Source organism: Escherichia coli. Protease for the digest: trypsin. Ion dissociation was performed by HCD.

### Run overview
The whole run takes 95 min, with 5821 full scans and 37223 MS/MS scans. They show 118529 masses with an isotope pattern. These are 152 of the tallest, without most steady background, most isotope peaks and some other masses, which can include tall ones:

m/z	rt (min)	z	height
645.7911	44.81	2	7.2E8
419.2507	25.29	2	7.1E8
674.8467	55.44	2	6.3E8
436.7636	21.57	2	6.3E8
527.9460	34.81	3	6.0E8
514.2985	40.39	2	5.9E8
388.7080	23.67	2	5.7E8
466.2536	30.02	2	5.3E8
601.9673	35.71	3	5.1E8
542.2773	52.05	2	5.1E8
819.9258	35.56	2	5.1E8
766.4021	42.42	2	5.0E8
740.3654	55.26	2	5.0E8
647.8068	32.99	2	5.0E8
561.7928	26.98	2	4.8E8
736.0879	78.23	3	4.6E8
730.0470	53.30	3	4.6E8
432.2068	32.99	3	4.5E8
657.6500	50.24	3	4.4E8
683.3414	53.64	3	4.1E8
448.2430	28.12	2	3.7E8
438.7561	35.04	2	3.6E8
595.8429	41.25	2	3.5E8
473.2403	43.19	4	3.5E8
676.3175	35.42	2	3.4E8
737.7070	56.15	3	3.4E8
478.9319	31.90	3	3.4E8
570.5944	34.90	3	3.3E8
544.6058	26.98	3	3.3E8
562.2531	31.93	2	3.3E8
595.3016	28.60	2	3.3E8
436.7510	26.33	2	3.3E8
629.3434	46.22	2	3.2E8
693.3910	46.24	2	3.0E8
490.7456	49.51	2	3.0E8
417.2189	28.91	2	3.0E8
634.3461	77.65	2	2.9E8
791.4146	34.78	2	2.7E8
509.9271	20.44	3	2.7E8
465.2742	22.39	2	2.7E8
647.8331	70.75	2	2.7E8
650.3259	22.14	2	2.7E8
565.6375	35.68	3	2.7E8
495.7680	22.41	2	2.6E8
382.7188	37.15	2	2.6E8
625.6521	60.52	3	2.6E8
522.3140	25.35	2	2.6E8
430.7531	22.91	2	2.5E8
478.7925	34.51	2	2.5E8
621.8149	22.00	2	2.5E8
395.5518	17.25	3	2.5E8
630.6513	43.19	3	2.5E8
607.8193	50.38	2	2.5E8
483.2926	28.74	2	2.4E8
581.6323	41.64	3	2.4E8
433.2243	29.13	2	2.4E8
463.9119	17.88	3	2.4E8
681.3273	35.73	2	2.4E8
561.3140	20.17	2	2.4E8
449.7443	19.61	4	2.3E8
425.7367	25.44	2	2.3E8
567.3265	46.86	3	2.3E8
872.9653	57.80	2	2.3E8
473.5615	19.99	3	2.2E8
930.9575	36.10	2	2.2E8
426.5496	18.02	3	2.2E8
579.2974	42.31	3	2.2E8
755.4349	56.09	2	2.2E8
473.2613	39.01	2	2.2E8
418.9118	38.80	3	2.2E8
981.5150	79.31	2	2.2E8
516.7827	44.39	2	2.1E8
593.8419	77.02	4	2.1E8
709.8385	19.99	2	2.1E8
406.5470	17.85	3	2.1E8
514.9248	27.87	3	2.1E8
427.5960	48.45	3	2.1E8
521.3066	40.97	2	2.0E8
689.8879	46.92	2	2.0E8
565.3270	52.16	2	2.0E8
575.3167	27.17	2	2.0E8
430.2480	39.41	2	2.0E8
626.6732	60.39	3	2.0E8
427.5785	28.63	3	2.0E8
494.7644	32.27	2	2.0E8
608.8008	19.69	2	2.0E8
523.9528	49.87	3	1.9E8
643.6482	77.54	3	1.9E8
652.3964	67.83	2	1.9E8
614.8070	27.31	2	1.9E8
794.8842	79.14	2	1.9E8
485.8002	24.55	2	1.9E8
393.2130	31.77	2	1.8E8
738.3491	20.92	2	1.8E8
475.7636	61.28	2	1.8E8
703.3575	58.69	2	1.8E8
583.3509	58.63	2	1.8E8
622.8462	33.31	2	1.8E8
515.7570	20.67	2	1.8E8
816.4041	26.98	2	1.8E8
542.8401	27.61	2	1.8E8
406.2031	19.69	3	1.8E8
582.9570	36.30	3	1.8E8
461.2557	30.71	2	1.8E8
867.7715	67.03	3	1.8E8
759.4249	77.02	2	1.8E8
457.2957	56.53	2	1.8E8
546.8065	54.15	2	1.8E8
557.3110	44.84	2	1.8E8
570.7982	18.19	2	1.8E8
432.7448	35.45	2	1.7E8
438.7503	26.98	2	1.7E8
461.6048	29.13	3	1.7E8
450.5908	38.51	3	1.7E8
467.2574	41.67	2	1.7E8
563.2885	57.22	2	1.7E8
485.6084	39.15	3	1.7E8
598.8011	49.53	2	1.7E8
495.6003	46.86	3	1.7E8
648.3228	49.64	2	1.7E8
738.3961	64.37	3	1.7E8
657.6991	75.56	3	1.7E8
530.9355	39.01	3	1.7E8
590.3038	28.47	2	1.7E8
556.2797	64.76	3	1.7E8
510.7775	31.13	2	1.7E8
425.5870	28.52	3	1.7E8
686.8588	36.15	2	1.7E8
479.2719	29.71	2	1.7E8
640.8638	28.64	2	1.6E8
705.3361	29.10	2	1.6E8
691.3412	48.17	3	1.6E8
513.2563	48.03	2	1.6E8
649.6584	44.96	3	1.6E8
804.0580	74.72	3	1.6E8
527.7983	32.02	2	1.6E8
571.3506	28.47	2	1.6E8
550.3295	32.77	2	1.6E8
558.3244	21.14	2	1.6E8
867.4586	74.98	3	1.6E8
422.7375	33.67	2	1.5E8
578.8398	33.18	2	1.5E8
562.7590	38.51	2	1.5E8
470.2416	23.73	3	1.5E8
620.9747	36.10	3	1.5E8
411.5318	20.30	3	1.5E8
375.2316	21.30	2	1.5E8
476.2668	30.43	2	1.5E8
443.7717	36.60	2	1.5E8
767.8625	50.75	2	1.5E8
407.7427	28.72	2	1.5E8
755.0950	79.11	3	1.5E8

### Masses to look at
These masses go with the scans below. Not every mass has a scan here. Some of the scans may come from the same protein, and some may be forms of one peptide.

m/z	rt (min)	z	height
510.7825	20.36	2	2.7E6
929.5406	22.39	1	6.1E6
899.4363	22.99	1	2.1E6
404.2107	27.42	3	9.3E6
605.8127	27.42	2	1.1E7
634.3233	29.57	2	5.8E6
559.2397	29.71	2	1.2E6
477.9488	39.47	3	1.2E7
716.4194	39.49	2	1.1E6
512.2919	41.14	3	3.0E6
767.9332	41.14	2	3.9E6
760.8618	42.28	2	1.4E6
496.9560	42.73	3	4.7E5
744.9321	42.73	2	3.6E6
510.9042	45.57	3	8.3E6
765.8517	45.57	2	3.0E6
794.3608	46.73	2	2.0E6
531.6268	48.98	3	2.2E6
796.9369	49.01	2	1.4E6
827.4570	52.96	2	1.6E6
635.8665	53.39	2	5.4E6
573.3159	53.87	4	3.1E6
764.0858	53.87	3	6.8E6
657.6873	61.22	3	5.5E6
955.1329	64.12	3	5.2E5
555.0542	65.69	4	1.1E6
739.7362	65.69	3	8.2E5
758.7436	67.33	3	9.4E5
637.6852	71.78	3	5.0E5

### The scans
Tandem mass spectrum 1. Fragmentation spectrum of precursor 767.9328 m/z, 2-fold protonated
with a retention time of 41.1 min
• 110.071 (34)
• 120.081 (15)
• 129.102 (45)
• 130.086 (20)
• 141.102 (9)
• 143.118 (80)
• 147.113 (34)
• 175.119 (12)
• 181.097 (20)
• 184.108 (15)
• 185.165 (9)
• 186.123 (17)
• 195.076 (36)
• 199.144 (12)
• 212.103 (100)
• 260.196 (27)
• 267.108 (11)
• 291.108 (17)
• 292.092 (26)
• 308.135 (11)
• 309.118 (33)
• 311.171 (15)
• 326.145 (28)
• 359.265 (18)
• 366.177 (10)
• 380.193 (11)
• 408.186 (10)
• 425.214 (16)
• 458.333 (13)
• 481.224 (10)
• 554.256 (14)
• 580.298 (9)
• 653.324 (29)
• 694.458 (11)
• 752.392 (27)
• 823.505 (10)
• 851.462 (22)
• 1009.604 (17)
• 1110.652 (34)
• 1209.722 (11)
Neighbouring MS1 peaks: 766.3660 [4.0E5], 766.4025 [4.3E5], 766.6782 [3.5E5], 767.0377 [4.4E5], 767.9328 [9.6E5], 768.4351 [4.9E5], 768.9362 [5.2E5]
Peptide call: NPNVTSVEHVVVLK
Confidence in the match: 0.99
Identified fragments:
110.07: Imm-H
129.10: y1-H2O
130.09: y1-NH3
147.11: y1
184.11: a2
195.08: b2-NH3
199.14: int. VV
212.10: b2
260.20: y2
267.11: int. EH
308.14: b3-H2O
309.12: b3-NH3
311.17: int. PNV
326.15: b3
359.27: y3
366.18: int. VEH
408.19: b4-NH3
425.21: b4
458.33: y4
481.22: b9-NH3 2+
694.46: y6
823.51: y7
1009.60: y9
1110.65: y10
1209.72: y11

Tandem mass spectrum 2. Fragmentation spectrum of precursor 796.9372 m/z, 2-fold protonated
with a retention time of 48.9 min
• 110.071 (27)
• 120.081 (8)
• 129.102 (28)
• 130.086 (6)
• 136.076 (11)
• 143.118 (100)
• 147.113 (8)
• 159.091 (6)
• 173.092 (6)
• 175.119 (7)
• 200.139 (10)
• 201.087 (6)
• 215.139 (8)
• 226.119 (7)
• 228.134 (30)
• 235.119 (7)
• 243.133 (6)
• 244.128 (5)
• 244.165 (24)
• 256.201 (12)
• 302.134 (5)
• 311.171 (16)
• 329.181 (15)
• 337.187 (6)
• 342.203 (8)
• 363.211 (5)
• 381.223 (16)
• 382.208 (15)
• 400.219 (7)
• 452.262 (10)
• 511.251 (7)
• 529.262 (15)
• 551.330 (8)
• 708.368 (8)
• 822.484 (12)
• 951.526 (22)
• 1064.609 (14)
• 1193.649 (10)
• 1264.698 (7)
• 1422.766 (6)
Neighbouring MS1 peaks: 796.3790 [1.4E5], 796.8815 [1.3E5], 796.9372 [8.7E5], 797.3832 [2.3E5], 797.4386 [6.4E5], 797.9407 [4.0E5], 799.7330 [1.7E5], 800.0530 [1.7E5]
Peptide call: [Carbamidomethyl]-LGTAEIESALVAHPK
Confidence in the match: 0.85
Identified fragments:
110.07: Imm-H
129.10: y1-H2O
130.09: y1-NH3
143.12: a1
147.11: y1
173.09: int. TA
200.14: a2
201.09: int. AE
215.14: int. EI-CO
228.13: b2
235.12: int. HP
243.13: int. EI
244.17: y2
302.13: int. TAE
311.17: b3-H2O
329.18: b3
363.21: y3-H2O
381.22: y3
382.21: b4-H2O
400.22: b4
452.26: y4
511.25: b5-H2O
529.26: b5
551.33: y5
822.48: y8
951.53: y9
1064.61: y10
1193.65: y11
1264.70: y12
1422.77: y14

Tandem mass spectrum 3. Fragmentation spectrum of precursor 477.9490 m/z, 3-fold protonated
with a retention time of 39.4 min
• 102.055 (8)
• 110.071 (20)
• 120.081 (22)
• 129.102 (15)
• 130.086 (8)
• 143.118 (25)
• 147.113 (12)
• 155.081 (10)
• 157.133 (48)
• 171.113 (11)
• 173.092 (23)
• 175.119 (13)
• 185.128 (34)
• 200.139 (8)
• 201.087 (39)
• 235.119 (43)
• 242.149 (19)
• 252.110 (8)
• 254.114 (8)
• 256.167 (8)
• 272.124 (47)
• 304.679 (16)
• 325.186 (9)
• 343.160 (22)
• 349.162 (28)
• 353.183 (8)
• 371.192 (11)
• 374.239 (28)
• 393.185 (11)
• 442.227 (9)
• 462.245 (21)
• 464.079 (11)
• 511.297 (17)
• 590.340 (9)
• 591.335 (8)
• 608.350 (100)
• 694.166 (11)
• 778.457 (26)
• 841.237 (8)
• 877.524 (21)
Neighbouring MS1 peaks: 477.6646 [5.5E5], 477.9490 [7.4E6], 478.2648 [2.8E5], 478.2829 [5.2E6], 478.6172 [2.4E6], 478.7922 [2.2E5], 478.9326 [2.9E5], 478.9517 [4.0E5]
Peptide call: IAEAAVVGIPHNIK
Confidence in the match: 0.99
Identified fragments:
102.06: Imm-E
110.07: Imm-H
129.10: y1-H2O
130.09: y1-NH3
143.12: int. AV-CO
147.11: y1
157.13: a2
171.11: int. AV
173.09: int. AE-CO
185.13: b2
201.09: int. AE
235.12: int. PH
242.15: int. AAV
252.11: int. HN
254.11: int. AEA-H2O
256.17: int. VVG
272.12: int. AEA
304.68: y5 2+
343.16: int. AEAA
349.16: int. PHN
371.19: int. EAAV
374.24: y3
462.25: int. IPHN
511.30: y4
608.35: y5
778.46: y7
877.52: y8

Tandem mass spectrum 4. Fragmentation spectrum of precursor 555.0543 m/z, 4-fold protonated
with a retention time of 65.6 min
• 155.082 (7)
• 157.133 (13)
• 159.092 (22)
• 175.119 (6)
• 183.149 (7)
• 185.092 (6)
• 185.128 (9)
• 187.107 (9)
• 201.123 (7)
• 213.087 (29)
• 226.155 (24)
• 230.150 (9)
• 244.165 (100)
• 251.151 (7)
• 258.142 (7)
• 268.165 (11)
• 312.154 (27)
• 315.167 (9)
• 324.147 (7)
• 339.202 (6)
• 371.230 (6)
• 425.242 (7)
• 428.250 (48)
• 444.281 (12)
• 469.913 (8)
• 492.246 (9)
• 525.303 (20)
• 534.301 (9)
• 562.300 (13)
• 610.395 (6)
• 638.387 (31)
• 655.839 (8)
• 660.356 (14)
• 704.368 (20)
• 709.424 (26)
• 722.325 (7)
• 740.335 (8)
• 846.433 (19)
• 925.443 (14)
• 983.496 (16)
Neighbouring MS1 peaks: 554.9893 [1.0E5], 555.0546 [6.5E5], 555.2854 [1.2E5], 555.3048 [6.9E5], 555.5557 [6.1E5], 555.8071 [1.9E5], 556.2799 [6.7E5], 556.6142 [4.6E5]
Peptide call: KEIGPLATPDVLHWTDSLPK
Confidence in the match: 0.99
Identified fragments:
155.08: int. GP
157.13: int. LA-CO
159.09: Imm-W
185.09: int. PD-CO
185.13: int. LA
201.12: int. SL
213.09: int. PD
226.16: y2-H2O
230.15: a2
244.17: y2
251.15: int. LH
258.14: b2
268.17: int. IGP
312.15: int. PDV
324.15: int. HW
339.20: int. GPLA
371.23: b3
425.24: int. PDVL
428.25: b4
444.28: y4
469.91: y12 3+
492.25: y8 2+
525.30: b5
562.30: int. PDVLH
610.40: a6
638.39: b6
655.84: y11 2+
660.36: y6
704.37: y12 2+
709.42: b7
846.43: y7
983.50: y8

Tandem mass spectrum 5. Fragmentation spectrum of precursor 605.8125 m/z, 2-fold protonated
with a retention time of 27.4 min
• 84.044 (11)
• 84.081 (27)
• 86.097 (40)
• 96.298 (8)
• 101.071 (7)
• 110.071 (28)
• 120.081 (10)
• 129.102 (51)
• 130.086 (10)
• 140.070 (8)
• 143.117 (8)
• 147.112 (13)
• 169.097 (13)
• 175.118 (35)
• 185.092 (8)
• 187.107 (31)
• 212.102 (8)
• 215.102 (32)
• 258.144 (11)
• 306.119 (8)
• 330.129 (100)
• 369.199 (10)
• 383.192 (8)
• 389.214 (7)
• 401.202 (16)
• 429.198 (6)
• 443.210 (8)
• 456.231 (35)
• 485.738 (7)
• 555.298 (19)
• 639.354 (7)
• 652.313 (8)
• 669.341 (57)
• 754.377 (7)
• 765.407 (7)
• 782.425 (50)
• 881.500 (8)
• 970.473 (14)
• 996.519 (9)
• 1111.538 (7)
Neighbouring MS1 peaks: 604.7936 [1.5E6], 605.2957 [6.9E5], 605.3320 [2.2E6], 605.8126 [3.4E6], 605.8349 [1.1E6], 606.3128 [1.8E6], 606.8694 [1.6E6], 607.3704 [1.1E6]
Peptide call: VDDVLNVSGHR
Confidence in the match: 0.99
Identified fragments:
86.10: Imm-L/I
110.07: Imm-H
175.12: y1
187.11: a2
215.10: b2
330.13: b3
369.20: y3
401.20: a4
429.20: b4
443.21: int. DDVL
456.23: y4
555.30: y5
652.31: y6-NH3
669.34: y6
782.43: y7
881.50: y8
996.52: y9
1111.54: y10

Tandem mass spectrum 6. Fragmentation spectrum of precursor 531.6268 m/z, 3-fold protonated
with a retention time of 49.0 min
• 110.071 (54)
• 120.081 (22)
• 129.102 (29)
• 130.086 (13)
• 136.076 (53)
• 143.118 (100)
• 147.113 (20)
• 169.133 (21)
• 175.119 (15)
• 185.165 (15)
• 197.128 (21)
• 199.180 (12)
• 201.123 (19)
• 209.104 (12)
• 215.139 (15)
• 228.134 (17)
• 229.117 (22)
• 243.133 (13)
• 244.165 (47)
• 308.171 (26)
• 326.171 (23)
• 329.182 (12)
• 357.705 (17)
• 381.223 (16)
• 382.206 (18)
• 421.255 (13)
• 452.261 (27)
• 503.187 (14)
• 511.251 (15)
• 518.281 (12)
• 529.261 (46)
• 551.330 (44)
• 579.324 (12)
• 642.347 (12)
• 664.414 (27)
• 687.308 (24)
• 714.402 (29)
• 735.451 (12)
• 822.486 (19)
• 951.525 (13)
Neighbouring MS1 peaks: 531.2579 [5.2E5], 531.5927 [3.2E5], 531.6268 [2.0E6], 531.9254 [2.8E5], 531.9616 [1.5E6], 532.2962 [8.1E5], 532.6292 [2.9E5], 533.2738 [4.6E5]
The same neutral mass as scan 2, in a different charge state and at about the same time. Shared peaks include scan 2's b5, y1, y2, y3, y4, y5, y8 and y9.
Peptide call: [Carbamidomethyl]-LGTAEIESALVAHPK
Confidence in the match: 0.75
Identified fragments:
110.07: Imm-H
129.10: y1-H2O
130.09: y1-NH3
143.12: a1
147.11: y1
209.10: int. AH
215.14: int. EI-CO
228.13: b2
243.13: int. EI
244.17: y2
308.17: int. VAH
329.18: b3
381.22: y3
382.21: b4-H2O
421.26: int. LVAH
452.26: y4
511.25: b5-H2O
529.26: b5
551.33: y5
642.35: b6
664.41: y6
735.45: y7
822.49: y8
951.53: y9

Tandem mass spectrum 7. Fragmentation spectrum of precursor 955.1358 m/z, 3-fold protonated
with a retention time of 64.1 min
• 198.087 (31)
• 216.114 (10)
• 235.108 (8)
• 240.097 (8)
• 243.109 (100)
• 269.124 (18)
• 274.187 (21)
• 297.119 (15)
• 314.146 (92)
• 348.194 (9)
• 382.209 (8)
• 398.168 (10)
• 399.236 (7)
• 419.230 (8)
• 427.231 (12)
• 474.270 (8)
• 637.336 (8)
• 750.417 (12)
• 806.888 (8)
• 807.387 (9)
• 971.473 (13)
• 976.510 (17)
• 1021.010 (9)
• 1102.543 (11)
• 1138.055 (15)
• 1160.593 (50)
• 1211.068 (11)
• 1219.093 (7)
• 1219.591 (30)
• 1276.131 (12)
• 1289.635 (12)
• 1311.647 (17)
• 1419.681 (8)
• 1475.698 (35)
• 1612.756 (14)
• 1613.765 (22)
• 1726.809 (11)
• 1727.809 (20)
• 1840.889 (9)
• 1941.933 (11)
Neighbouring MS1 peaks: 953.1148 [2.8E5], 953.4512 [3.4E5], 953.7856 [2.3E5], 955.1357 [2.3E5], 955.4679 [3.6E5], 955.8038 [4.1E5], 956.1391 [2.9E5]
Peptide call: [Carbamidomethyl]-GQAIYAYVTLNHGEEPSPELYAEVR
Confidence in the match: 0.70
Identified fragments:
235.11: int. YA
243.11: b2
274.19: y2
297.12: b3-NH3
314.15: b3
348.19: int. AIY
398.17: int. YAY
399.24: a4
419.23: int. AIYA
427.23: b4
474.27: y4
637.34: y5
750.42: y6
806.89: y14 2+
807.39: y14 2+ M+1
976.51: y8
1160.59: y10
1219.09: y21 2+
1289.64: y11
1475.70: y13
1612.76: y14
1613.77: y14 M+1
1726.81: y15
1727.81: y15 M+1

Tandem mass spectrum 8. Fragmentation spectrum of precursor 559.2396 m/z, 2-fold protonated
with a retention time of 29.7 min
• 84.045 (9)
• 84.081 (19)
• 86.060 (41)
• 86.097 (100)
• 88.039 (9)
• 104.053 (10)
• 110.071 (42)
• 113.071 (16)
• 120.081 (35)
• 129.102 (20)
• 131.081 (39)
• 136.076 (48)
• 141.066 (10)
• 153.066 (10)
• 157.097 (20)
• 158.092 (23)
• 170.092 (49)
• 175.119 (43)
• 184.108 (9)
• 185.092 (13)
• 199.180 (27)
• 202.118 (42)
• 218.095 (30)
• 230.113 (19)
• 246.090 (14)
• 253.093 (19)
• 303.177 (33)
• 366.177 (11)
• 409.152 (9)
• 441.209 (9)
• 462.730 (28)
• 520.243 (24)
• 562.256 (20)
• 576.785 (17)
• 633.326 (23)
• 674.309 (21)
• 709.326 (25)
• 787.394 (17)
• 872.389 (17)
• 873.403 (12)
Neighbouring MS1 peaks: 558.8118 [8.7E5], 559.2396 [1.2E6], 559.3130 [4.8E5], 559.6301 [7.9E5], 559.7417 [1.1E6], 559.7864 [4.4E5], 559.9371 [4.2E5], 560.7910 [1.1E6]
Peptide call: NMYFSGDGAR
Confidence in the match: 0.99
Identified fragments:
88.04: Imm-D
104.05: Imm-M
120.08: Imm-F
136.08: Imm-Y
158.09: y1-NH3
175.12: y1
218.10: a2
246.09: b2
303.18: y3
409.15: b3
562.26: y6
709.33: y7
872.39: y8

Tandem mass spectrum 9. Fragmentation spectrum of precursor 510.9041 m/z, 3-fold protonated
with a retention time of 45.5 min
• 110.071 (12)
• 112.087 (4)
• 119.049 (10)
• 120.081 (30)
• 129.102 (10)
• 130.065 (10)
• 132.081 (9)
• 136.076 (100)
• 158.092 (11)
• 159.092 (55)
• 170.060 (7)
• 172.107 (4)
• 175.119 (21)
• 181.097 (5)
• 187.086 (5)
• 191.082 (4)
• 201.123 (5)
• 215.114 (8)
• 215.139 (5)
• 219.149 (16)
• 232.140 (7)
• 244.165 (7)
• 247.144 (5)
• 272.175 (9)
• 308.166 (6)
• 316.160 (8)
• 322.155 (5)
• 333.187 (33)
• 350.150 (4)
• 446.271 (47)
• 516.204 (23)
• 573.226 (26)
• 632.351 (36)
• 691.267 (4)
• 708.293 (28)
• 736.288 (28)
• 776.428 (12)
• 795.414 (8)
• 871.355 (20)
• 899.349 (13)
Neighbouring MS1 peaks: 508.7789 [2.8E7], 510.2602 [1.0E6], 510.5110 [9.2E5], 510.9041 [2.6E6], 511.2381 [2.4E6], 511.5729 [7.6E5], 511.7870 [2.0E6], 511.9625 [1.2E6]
Peptide call: RDEDGYYWITGR
Confidence in the match: 0.99
Identified fragments:
112.09: Imm-R-NH3
136.08: Imm-Y
158.09: y1-NH3
159.09: Imm-W
175.12: y1
215.11: y2-NH3
215.14: int. IT
232.14: y2
308.17: y5-NH3 2+
316.16: y3-NH3
322.16: int. YW-CO
333.19: y3
350.15: int. YW
446.27: y4
516.20: b4
573.23: b5
632.35: y5
708.29: a6
736.29: b6
795.41: y6
871.36: a7
899.35: b7

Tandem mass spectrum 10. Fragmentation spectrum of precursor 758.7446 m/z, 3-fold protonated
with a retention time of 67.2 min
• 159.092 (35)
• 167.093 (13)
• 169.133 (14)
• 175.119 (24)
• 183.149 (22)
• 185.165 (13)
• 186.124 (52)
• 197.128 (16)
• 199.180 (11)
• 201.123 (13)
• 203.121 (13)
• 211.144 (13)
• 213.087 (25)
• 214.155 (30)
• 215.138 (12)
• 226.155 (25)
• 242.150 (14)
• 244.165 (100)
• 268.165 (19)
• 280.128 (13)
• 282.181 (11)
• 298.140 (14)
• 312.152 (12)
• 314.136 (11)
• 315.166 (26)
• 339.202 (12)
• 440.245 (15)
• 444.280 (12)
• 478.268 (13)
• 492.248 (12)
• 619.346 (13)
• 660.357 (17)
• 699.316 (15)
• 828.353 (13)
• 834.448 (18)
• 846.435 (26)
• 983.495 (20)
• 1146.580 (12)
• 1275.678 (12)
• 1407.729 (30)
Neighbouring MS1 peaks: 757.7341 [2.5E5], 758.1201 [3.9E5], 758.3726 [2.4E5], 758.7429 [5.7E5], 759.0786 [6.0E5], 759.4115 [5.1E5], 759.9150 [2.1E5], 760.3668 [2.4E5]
Peptide call: [Carbamidomethyl]-KEIGPLATPDVLHWTDSLPK
Confidence in the match: 0.35
Identified fragments:
159.09: Imm-W
183.15: int. PL-CO
186.12: b1
201.12: int. SL
211.14: int. PL
213.09: int. PD
226.16: y2-H2O
244.17: y2
268.17: int. IGP
282.18: int. PLA
298.14: b2-NH3
314.14: int. TPD
315.17: b2
339.20: b6-H2O 2+
444.28: y4
492.25: y8 2+
660.36: y6
846.44: y7
983.50: y8
1407.73: y12

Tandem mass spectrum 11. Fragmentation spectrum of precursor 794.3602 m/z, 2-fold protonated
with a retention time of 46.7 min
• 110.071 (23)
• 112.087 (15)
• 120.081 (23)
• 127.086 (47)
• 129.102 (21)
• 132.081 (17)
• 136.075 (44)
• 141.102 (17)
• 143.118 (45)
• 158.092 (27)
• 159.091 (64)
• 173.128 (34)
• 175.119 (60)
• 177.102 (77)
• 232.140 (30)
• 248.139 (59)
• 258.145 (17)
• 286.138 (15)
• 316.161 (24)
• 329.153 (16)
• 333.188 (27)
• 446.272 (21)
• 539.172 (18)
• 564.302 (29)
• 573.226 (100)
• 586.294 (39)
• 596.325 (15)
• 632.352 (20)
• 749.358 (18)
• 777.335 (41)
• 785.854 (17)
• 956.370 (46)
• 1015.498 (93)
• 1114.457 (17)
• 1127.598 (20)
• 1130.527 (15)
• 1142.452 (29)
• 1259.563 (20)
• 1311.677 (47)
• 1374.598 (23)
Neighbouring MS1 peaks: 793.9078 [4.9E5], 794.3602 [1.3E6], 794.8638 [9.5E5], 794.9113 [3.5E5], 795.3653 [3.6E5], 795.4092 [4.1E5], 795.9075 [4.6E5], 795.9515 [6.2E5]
Relative to scan 9, this peptide measures about 57.02 Da heavier. Shared peaks include scan 9's y1, y2, y3, y4 and y5. Shifted by that mass: that scan's b4 to 573.23, b7 to 956.37.
Peptide call: [Carbamidomethyl]-RDEDGYYWITGR
Confidence in the match: 0.75
Identified fragments:
112.09: Imm-R-NH3
136.08: Imm-Y
158.09: y1-NH3
159.09: Imm-W
175.12: y1
232.14: y2
316.16: y3-NH3
329.15: b2
333.19: y3
446.27: y4
573.23: b4
632.35: y5
785.85: precursor-NH3 2+
956.37: b7
1015.50: y8
1114.46: a8
1130.53: y9
1142.45: b8
1259.56: y10
1374.60: y11

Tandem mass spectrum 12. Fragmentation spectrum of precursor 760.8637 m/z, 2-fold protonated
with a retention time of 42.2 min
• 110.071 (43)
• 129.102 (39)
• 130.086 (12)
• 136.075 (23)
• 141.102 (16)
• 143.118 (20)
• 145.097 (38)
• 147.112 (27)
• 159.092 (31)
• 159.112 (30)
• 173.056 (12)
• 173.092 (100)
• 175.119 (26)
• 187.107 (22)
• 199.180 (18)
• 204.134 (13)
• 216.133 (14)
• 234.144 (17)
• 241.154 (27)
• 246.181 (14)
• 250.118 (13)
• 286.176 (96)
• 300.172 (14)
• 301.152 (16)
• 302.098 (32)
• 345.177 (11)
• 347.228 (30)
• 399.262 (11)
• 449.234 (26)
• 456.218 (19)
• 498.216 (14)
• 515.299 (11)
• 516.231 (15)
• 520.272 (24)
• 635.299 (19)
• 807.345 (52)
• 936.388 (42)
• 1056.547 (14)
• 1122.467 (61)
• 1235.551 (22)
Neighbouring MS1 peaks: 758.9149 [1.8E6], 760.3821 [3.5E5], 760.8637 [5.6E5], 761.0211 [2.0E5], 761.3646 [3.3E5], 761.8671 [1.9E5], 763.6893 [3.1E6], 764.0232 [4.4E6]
Peptide call: TAIIWEGDDASQSK
Confidence in the match: 0.99
Identified fragments:
129.10: y1-H2O
130.09: y1-NH3
145.10: a2
147.11: y1
159.09: Imm-W
173.06: int. GD
173.09: b2
216.13: y2-H2O
234.14: y2
286.18: b3
300.17: int. IW
302.10: int. EGD
345.18: y3-NH3
399.26: b4
449.23: y4
520.27: y5
635.30: y6
807.35: y8
936.39: y9
1122.47: y10
1235.55: y11

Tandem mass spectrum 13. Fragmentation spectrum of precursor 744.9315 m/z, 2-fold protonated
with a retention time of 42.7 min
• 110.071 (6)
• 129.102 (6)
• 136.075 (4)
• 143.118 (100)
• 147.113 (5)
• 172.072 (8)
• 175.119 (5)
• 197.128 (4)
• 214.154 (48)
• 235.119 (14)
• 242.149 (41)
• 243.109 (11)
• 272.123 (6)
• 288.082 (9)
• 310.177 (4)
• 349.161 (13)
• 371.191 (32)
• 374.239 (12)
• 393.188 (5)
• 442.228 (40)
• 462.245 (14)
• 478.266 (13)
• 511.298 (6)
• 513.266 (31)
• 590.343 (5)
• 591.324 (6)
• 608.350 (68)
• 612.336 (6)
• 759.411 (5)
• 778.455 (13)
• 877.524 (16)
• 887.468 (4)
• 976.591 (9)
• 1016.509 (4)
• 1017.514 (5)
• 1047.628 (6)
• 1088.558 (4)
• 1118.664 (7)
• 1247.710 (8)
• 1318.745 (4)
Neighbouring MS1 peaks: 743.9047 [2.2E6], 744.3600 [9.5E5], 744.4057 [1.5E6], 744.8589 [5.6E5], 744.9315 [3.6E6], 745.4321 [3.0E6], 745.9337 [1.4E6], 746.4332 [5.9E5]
Compared with scan 3, this peptide measures about 57.02 Da heavier. The peaks in common include scan 3's y1, y3, y4, y5, y7 and y8. Shifted by that mass: scan 3's b2 to 242.15.
Peptide call: [Carbamidomethyl]-IAEAAVVGIPHNIK
Confidence in the match: 0.90
Identified fragments:
110.07: Imm-H
129.10: y1-H2O
143.12: a1
147.11: y1
214.15: a2
235.12: int. PH
242.15: b2
272.12: int. AEA
349.16: int. PHN
371.19: b3
374.24: y3
442.23: b4
462.25: int. IPHN
511.30: y4
513.27: b5
591.32: y5-NH3
608.35: y5
612.34: b6
778.46: y7
877.52: y8
976.59: y9
1047.63: y10
1118.66: y11
1247.71: y12
1318.75: y13

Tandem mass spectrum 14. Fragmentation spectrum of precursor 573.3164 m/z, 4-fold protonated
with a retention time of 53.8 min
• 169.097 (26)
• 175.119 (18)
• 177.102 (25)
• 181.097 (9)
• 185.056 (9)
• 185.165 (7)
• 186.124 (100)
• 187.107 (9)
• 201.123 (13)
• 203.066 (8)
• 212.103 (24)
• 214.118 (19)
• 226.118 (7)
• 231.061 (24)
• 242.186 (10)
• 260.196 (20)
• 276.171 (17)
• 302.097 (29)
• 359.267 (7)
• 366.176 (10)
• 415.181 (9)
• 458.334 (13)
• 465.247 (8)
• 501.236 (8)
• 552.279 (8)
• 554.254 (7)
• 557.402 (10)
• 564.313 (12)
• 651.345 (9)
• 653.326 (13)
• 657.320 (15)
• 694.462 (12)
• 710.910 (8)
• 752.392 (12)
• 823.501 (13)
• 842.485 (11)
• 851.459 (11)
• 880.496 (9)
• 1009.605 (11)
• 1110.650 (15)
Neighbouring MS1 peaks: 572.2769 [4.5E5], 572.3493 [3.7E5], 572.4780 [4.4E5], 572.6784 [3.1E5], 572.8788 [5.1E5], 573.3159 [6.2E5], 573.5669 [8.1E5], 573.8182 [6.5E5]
Relative to scan 1, the neutral mass is about 755.39 Da heavier. The peaks in common include that scan's y2, y3, y4, y6, y7, y9 and y10.
Peptide call: NVDDALKNPNVTSVEHVVVLK
Confidence in the match: 0.99
Identified fragments:
186.12: a2
214.12: b2
242.19: y2-H2O
260.20: y2
302.10: int. DDA
359.27: y3
366.18: int. VEH
415.18: int. DDAL
458.33: y4
465.25: int. VEHV
557.40: y5
694.46: y6
710.91: y13 2+
823.50: y7
1009.61: y9
1110.65: y10

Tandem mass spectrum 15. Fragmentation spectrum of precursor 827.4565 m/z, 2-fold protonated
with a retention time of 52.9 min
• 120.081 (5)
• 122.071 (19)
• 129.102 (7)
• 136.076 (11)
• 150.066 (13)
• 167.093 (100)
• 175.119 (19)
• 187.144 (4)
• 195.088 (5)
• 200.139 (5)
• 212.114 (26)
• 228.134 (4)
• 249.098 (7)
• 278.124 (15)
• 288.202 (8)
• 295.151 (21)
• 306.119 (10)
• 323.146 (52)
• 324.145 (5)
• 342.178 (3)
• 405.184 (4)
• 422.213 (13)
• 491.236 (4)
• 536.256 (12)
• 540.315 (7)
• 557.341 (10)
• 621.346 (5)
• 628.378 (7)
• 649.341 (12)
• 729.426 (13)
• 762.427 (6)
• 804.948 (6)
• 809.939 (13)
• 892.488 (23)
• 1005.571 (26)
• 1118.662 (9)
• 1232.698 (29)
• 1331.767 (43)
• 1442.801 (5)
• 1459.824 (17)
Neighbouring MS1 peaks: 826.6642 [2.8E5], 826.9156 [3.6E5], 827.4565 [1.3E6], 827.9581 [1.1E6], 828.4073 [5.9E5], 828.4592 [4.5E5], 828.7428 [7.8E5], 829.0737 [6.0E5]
Peptide call: [Carbamidomethyl]-HQVNILYTAPTAIR
Confidence in the match: 0.65
Other candidates: H[Carbamidomethyl]QVNILYTAPTAIR, 0.20
Localization is not certain.
Identified fragments (top candidate):
136.08: Imm-Y
167.09: a1
175.12: y1
195.09: b1
200.14: int. QV-CO
228.13: int. QV
288.20: y2
295.15: a2
306.12: b2-NH3
323.15: b2
342.18: int. QVN
405.18: b3-NH3
422.21: b3
536.26: b4
540.32: y5-NH3
557.34: y5
621.35: a5
628.38: y6
649.34: b5
729.43: y7
762.43: b6
892.49: y8
1005.57: y9
1118.66: y10
1232.70: y11
1331.77: y12
1442.80: y13-NH3
1459.82: y13

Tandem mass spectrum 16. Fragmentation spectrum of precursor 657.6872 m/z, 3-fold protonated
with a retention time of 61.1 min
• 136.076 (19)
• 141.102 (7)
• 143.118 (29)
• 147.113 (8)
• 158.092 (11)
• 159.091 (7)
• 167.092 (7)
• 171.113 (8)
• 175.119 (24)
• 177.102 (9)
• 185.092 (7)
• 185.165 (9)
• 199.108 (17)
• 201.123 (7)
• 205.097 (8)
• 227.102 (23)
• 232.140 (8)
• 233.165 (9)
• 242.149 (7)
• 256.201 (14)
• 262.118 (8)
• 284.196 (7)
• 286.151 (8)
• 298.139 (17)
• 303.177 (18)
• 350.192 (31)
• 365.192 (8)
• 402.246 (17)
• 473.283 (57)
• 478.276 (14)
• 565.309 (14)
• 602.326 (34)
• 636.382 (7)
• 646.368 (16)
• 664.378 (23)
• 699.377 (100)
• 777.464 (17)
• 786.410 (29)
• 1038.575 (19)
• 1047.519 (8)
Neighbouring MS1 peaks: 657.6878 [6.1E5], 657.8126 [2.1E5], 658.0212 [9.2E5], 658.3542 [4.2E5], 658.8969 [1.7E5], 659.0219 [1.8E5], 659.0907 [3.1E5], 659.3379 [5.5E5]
Peptide call: IGAVHSVIFGGFSPEAVAGR
Confidence in the match: 0.99
Identified fragments:
143.12: a2
158.09: y1-NH3
171.11: b2
175.12: y1
177.10: int. FG-CO
185.09: int. SP
199.11: int. PE-CO
205.10: int. FG
227.10: int. PE
232.14: y2
242.15: b3
262.12: int. FGG
286.15: y3-NH3
298.14: int. PEA
303.18: y3
350.19: y7 2+
365.19: int. GAVH
402.25: y4
473.28: y5
478.28: b5
565.31: b6
602.33: y6
636.38: a7
646.37: b7-H2O
664.38: b7
699.38: y7
777.46: b8
786.41: y8
1038.58: b11
1047.52: y11

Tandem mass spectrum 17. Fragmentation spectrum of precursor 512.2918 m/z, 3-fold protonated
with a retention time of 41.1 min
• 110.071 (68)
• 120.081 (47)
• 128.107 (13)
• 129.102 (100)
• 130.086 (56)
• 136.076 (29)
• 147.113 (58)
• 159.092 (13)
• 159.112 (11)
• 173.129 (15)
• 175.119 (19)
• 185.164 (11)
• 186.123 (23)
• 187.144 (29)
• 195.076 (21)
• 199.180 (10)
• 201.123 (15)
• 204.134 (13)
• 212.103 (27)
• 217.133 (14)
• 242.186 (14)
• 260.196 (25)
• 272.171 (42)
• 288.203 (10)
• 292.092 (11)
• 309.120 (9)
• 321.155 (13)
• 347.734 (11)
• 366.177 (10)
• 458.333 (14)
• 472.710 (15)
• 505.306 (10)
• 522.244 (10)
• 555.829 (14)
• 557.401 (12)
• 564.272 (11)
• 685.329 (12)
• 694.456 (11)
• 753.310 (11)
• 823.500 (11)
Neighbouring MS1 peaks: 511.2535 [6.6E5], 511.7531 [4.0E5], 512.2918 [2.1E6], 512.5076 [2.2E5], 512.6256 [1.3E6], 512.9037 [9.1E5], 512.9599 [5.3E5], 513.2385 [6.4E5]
Same neutral mass as scan 1, in a different charge state and at about the same time. Recurring here: scan 1's b2, y1, y2, y4, y6 and y7.
Peptide call: NPNVTSVEHVVVLK
Confidence in the match: 0.99
Identified fragments:
110.07: Imm-H
129.10: y1-H2O
130.09: y1-NH3
147.11: y1
195.08: b2-NH3
212.10: b2
242.19: y2-H2O
260.20: y2
309.12: b3-NH3
347.73: y6 2+
366.18: int. VEH
458.33: y4
505.31: y9 2+
555.83: y10 2+
557.40: y5
694.46: y6
823.50: y7

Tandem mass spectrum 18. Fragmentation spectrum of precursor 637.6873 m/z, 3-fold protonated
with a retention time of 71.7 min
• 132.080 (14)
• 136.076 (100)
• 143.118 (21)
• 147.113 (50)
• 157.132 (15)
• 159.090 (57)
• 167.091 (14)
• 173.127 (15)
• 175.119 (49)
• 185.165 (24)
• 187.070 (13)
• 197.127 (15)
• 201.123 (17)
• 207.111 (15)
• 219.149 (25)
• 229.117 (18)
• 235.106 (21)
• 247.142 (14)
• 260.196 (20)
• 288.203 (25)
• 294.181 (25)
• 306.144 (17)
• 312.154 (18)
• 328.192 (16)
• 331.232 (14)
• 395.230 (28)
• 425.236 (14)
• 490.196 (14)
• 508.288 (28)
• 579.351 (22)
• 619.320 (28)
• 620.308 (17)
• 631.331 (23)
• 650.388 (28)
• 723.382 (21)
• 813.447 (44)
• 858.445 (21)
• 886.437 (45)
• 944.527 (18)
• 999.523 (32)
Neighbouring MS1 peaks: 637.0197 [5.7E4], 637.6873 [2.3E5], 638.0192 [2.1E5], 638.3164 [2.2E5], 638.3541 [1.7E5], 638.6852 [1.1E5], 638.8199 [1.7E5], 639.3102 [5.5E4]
Peptide call: GVLHTTGGYLVYAALTFK
Confidence in the match: 0.99
Identified fragments:
136.08: Imm-Y
147.11: y1
207.11: int. YA-CO
235.11: int. YA
294.18: y2
306.14: int. YAA
395.23: y3
508.29: b5
579.35: y5
631.33: b12 2+
650.39: y6
723.38: b8
813.45: y7
858.45: a9
886.44: b9
999.52: b10

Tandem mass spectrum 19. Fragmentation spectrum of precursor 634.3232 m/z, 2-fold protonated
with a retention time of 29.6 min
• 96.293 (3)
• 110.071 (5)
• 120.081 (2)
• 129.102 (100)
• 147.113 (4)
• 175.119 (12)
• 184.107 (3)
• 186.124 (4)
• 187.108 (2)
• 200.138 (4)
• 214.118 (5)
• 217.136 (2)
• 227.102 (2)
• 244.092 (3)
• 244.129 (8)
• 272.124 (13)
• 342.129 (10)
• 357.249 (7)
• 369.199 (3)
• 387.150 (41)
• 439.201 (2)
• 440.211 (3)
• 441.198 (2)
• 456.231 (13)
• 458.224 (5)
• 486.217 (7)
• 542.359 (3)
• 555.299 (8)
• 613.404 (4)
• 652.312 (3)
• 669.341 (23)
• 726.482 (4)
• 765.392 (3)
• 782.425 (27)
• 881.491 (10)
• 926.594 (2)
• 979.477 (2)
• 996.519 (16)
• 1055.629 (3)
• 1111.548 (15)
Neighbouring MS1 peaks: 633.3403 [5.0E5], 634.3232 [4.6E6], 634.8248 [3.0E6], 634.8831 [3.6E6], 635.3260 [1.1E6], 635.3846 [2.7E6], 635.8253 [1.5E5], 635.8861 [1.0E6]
Compared with scan 5, this peptide measures about 57.02 Da heavier. Recurring here: scan 5's y3, y4, y5, y6, y7, y8, y9 and y10. Shifted by that mass: that scan's b2 to 272.12, b3 to 387.15, b4 to 486.22.
Peptide call: [Carbamidomethyl]-VDDVLNVSGHR
Confidence in the match: 0.90
Identified fragments:
110.07: Imm-H
129.10: a1
175.12: y1
186.12: int. NV-CO
187.11: int. VS
214.12: int. NV
244.13: a2
272.12: b2
369.20: y3
387.15: b3
439.20: y4-NH3
456.23: y4
458.22: a4
486.22: b4
555.30: y5
652.31: y6-NH3
669.34: y6
765.39: y7-NH3
782.43: y7
881.49: y8
996.52: y9
1111.55: y10

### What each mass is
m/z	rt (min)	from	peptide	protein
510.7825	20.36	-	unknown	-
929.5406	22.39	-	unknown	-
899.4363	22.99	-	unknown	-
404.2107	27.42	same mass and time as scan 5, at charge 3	VDDVLNVSGHR	acs
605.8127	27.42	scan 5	VDDVLNVSGHR	acs
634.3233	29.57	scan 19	[Carbamidomethyl]-VDDVLNVSGHR	acs
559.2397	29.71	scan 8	NMYFSGDGAR	acs
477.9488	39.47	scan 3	IAEAAVVGIPHNIK	acs
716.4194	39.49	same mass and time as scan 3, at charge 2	IAEAAVVGIPHNIK	acs
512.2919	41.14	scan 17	NPNVTSVEHVVVLK	acs
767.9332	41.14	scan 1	NPNVTSVEHVVVLK	acs
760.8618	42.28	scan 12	TAIIWEGDDASQSK	acs
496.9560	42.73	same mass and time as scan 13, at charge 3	[Carbamidomethyl]-IAEAAVVGIPHNIK	acs
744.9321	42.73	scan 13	[Carbamidomethyl]-IAEAAVVGIPHNIK	acs
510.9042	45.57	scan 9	RDEDGYYWITGR	acs
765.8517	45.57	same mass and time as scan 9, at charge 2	RDEDGYYWITGR	acs
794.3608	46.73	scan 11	[Carbamidomethyl]-RDEDGYYWITGR (uncertain)	acs, if the peptide is right
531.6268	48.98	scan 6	[Carbamidomethyl]-LGTAEIESALVAHPK (uncertain)	acs, if the peptide is right
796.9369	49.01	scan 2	[Carbamidomethyl]-LGTAEIESALVAHPK	acs
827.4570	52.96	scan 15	[Carbamidomethyl]-HQVNILYTAPTAIR (site uncertain)	acs
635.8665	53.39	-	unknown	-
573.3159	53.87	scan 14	NVDDALKNPNVTSVEHVVVLK	acs
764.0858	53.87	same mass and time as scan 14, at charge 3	NVDDALKNPNVTSVEHVVVLK	acs
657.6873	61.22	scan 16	IGAVHSVIFGGFSPEAVAGR	acs
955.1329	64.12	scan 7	[Carbamidomethyl]-GQAIYAYVTLNHGEEPSPELYAEVR (uncertain)	acs, if the peptide is right
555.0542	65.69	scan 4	KEIGPLATPDVLHWTDSLPK	acs
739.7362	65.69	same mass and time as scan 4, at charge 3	KEIGPLATPDVLHWTDSLPK	acs
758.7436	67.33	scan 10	[Carbamidomethyl]-KEIGPLATPDVLHWTDSLPK (only a guess)	acs, if the peptide is right
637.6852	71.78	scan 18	GVLHTTGGYLVYAALTFK	acs

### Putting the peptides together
- Scans 1, 2, 3, 4, 5, 8, 9, 12, 13, 14, 15, 16, 17, 18 and 19: 12 peptides of Acetyl-coenzyme A synthetase (acs, P27550). These scans cover residues 93-106, 155-174, 201-221, 273-290, 349-362, 494-555 and 585-604 of its 652 residues. Scans 6, 7, 10 and 11 may belong here too.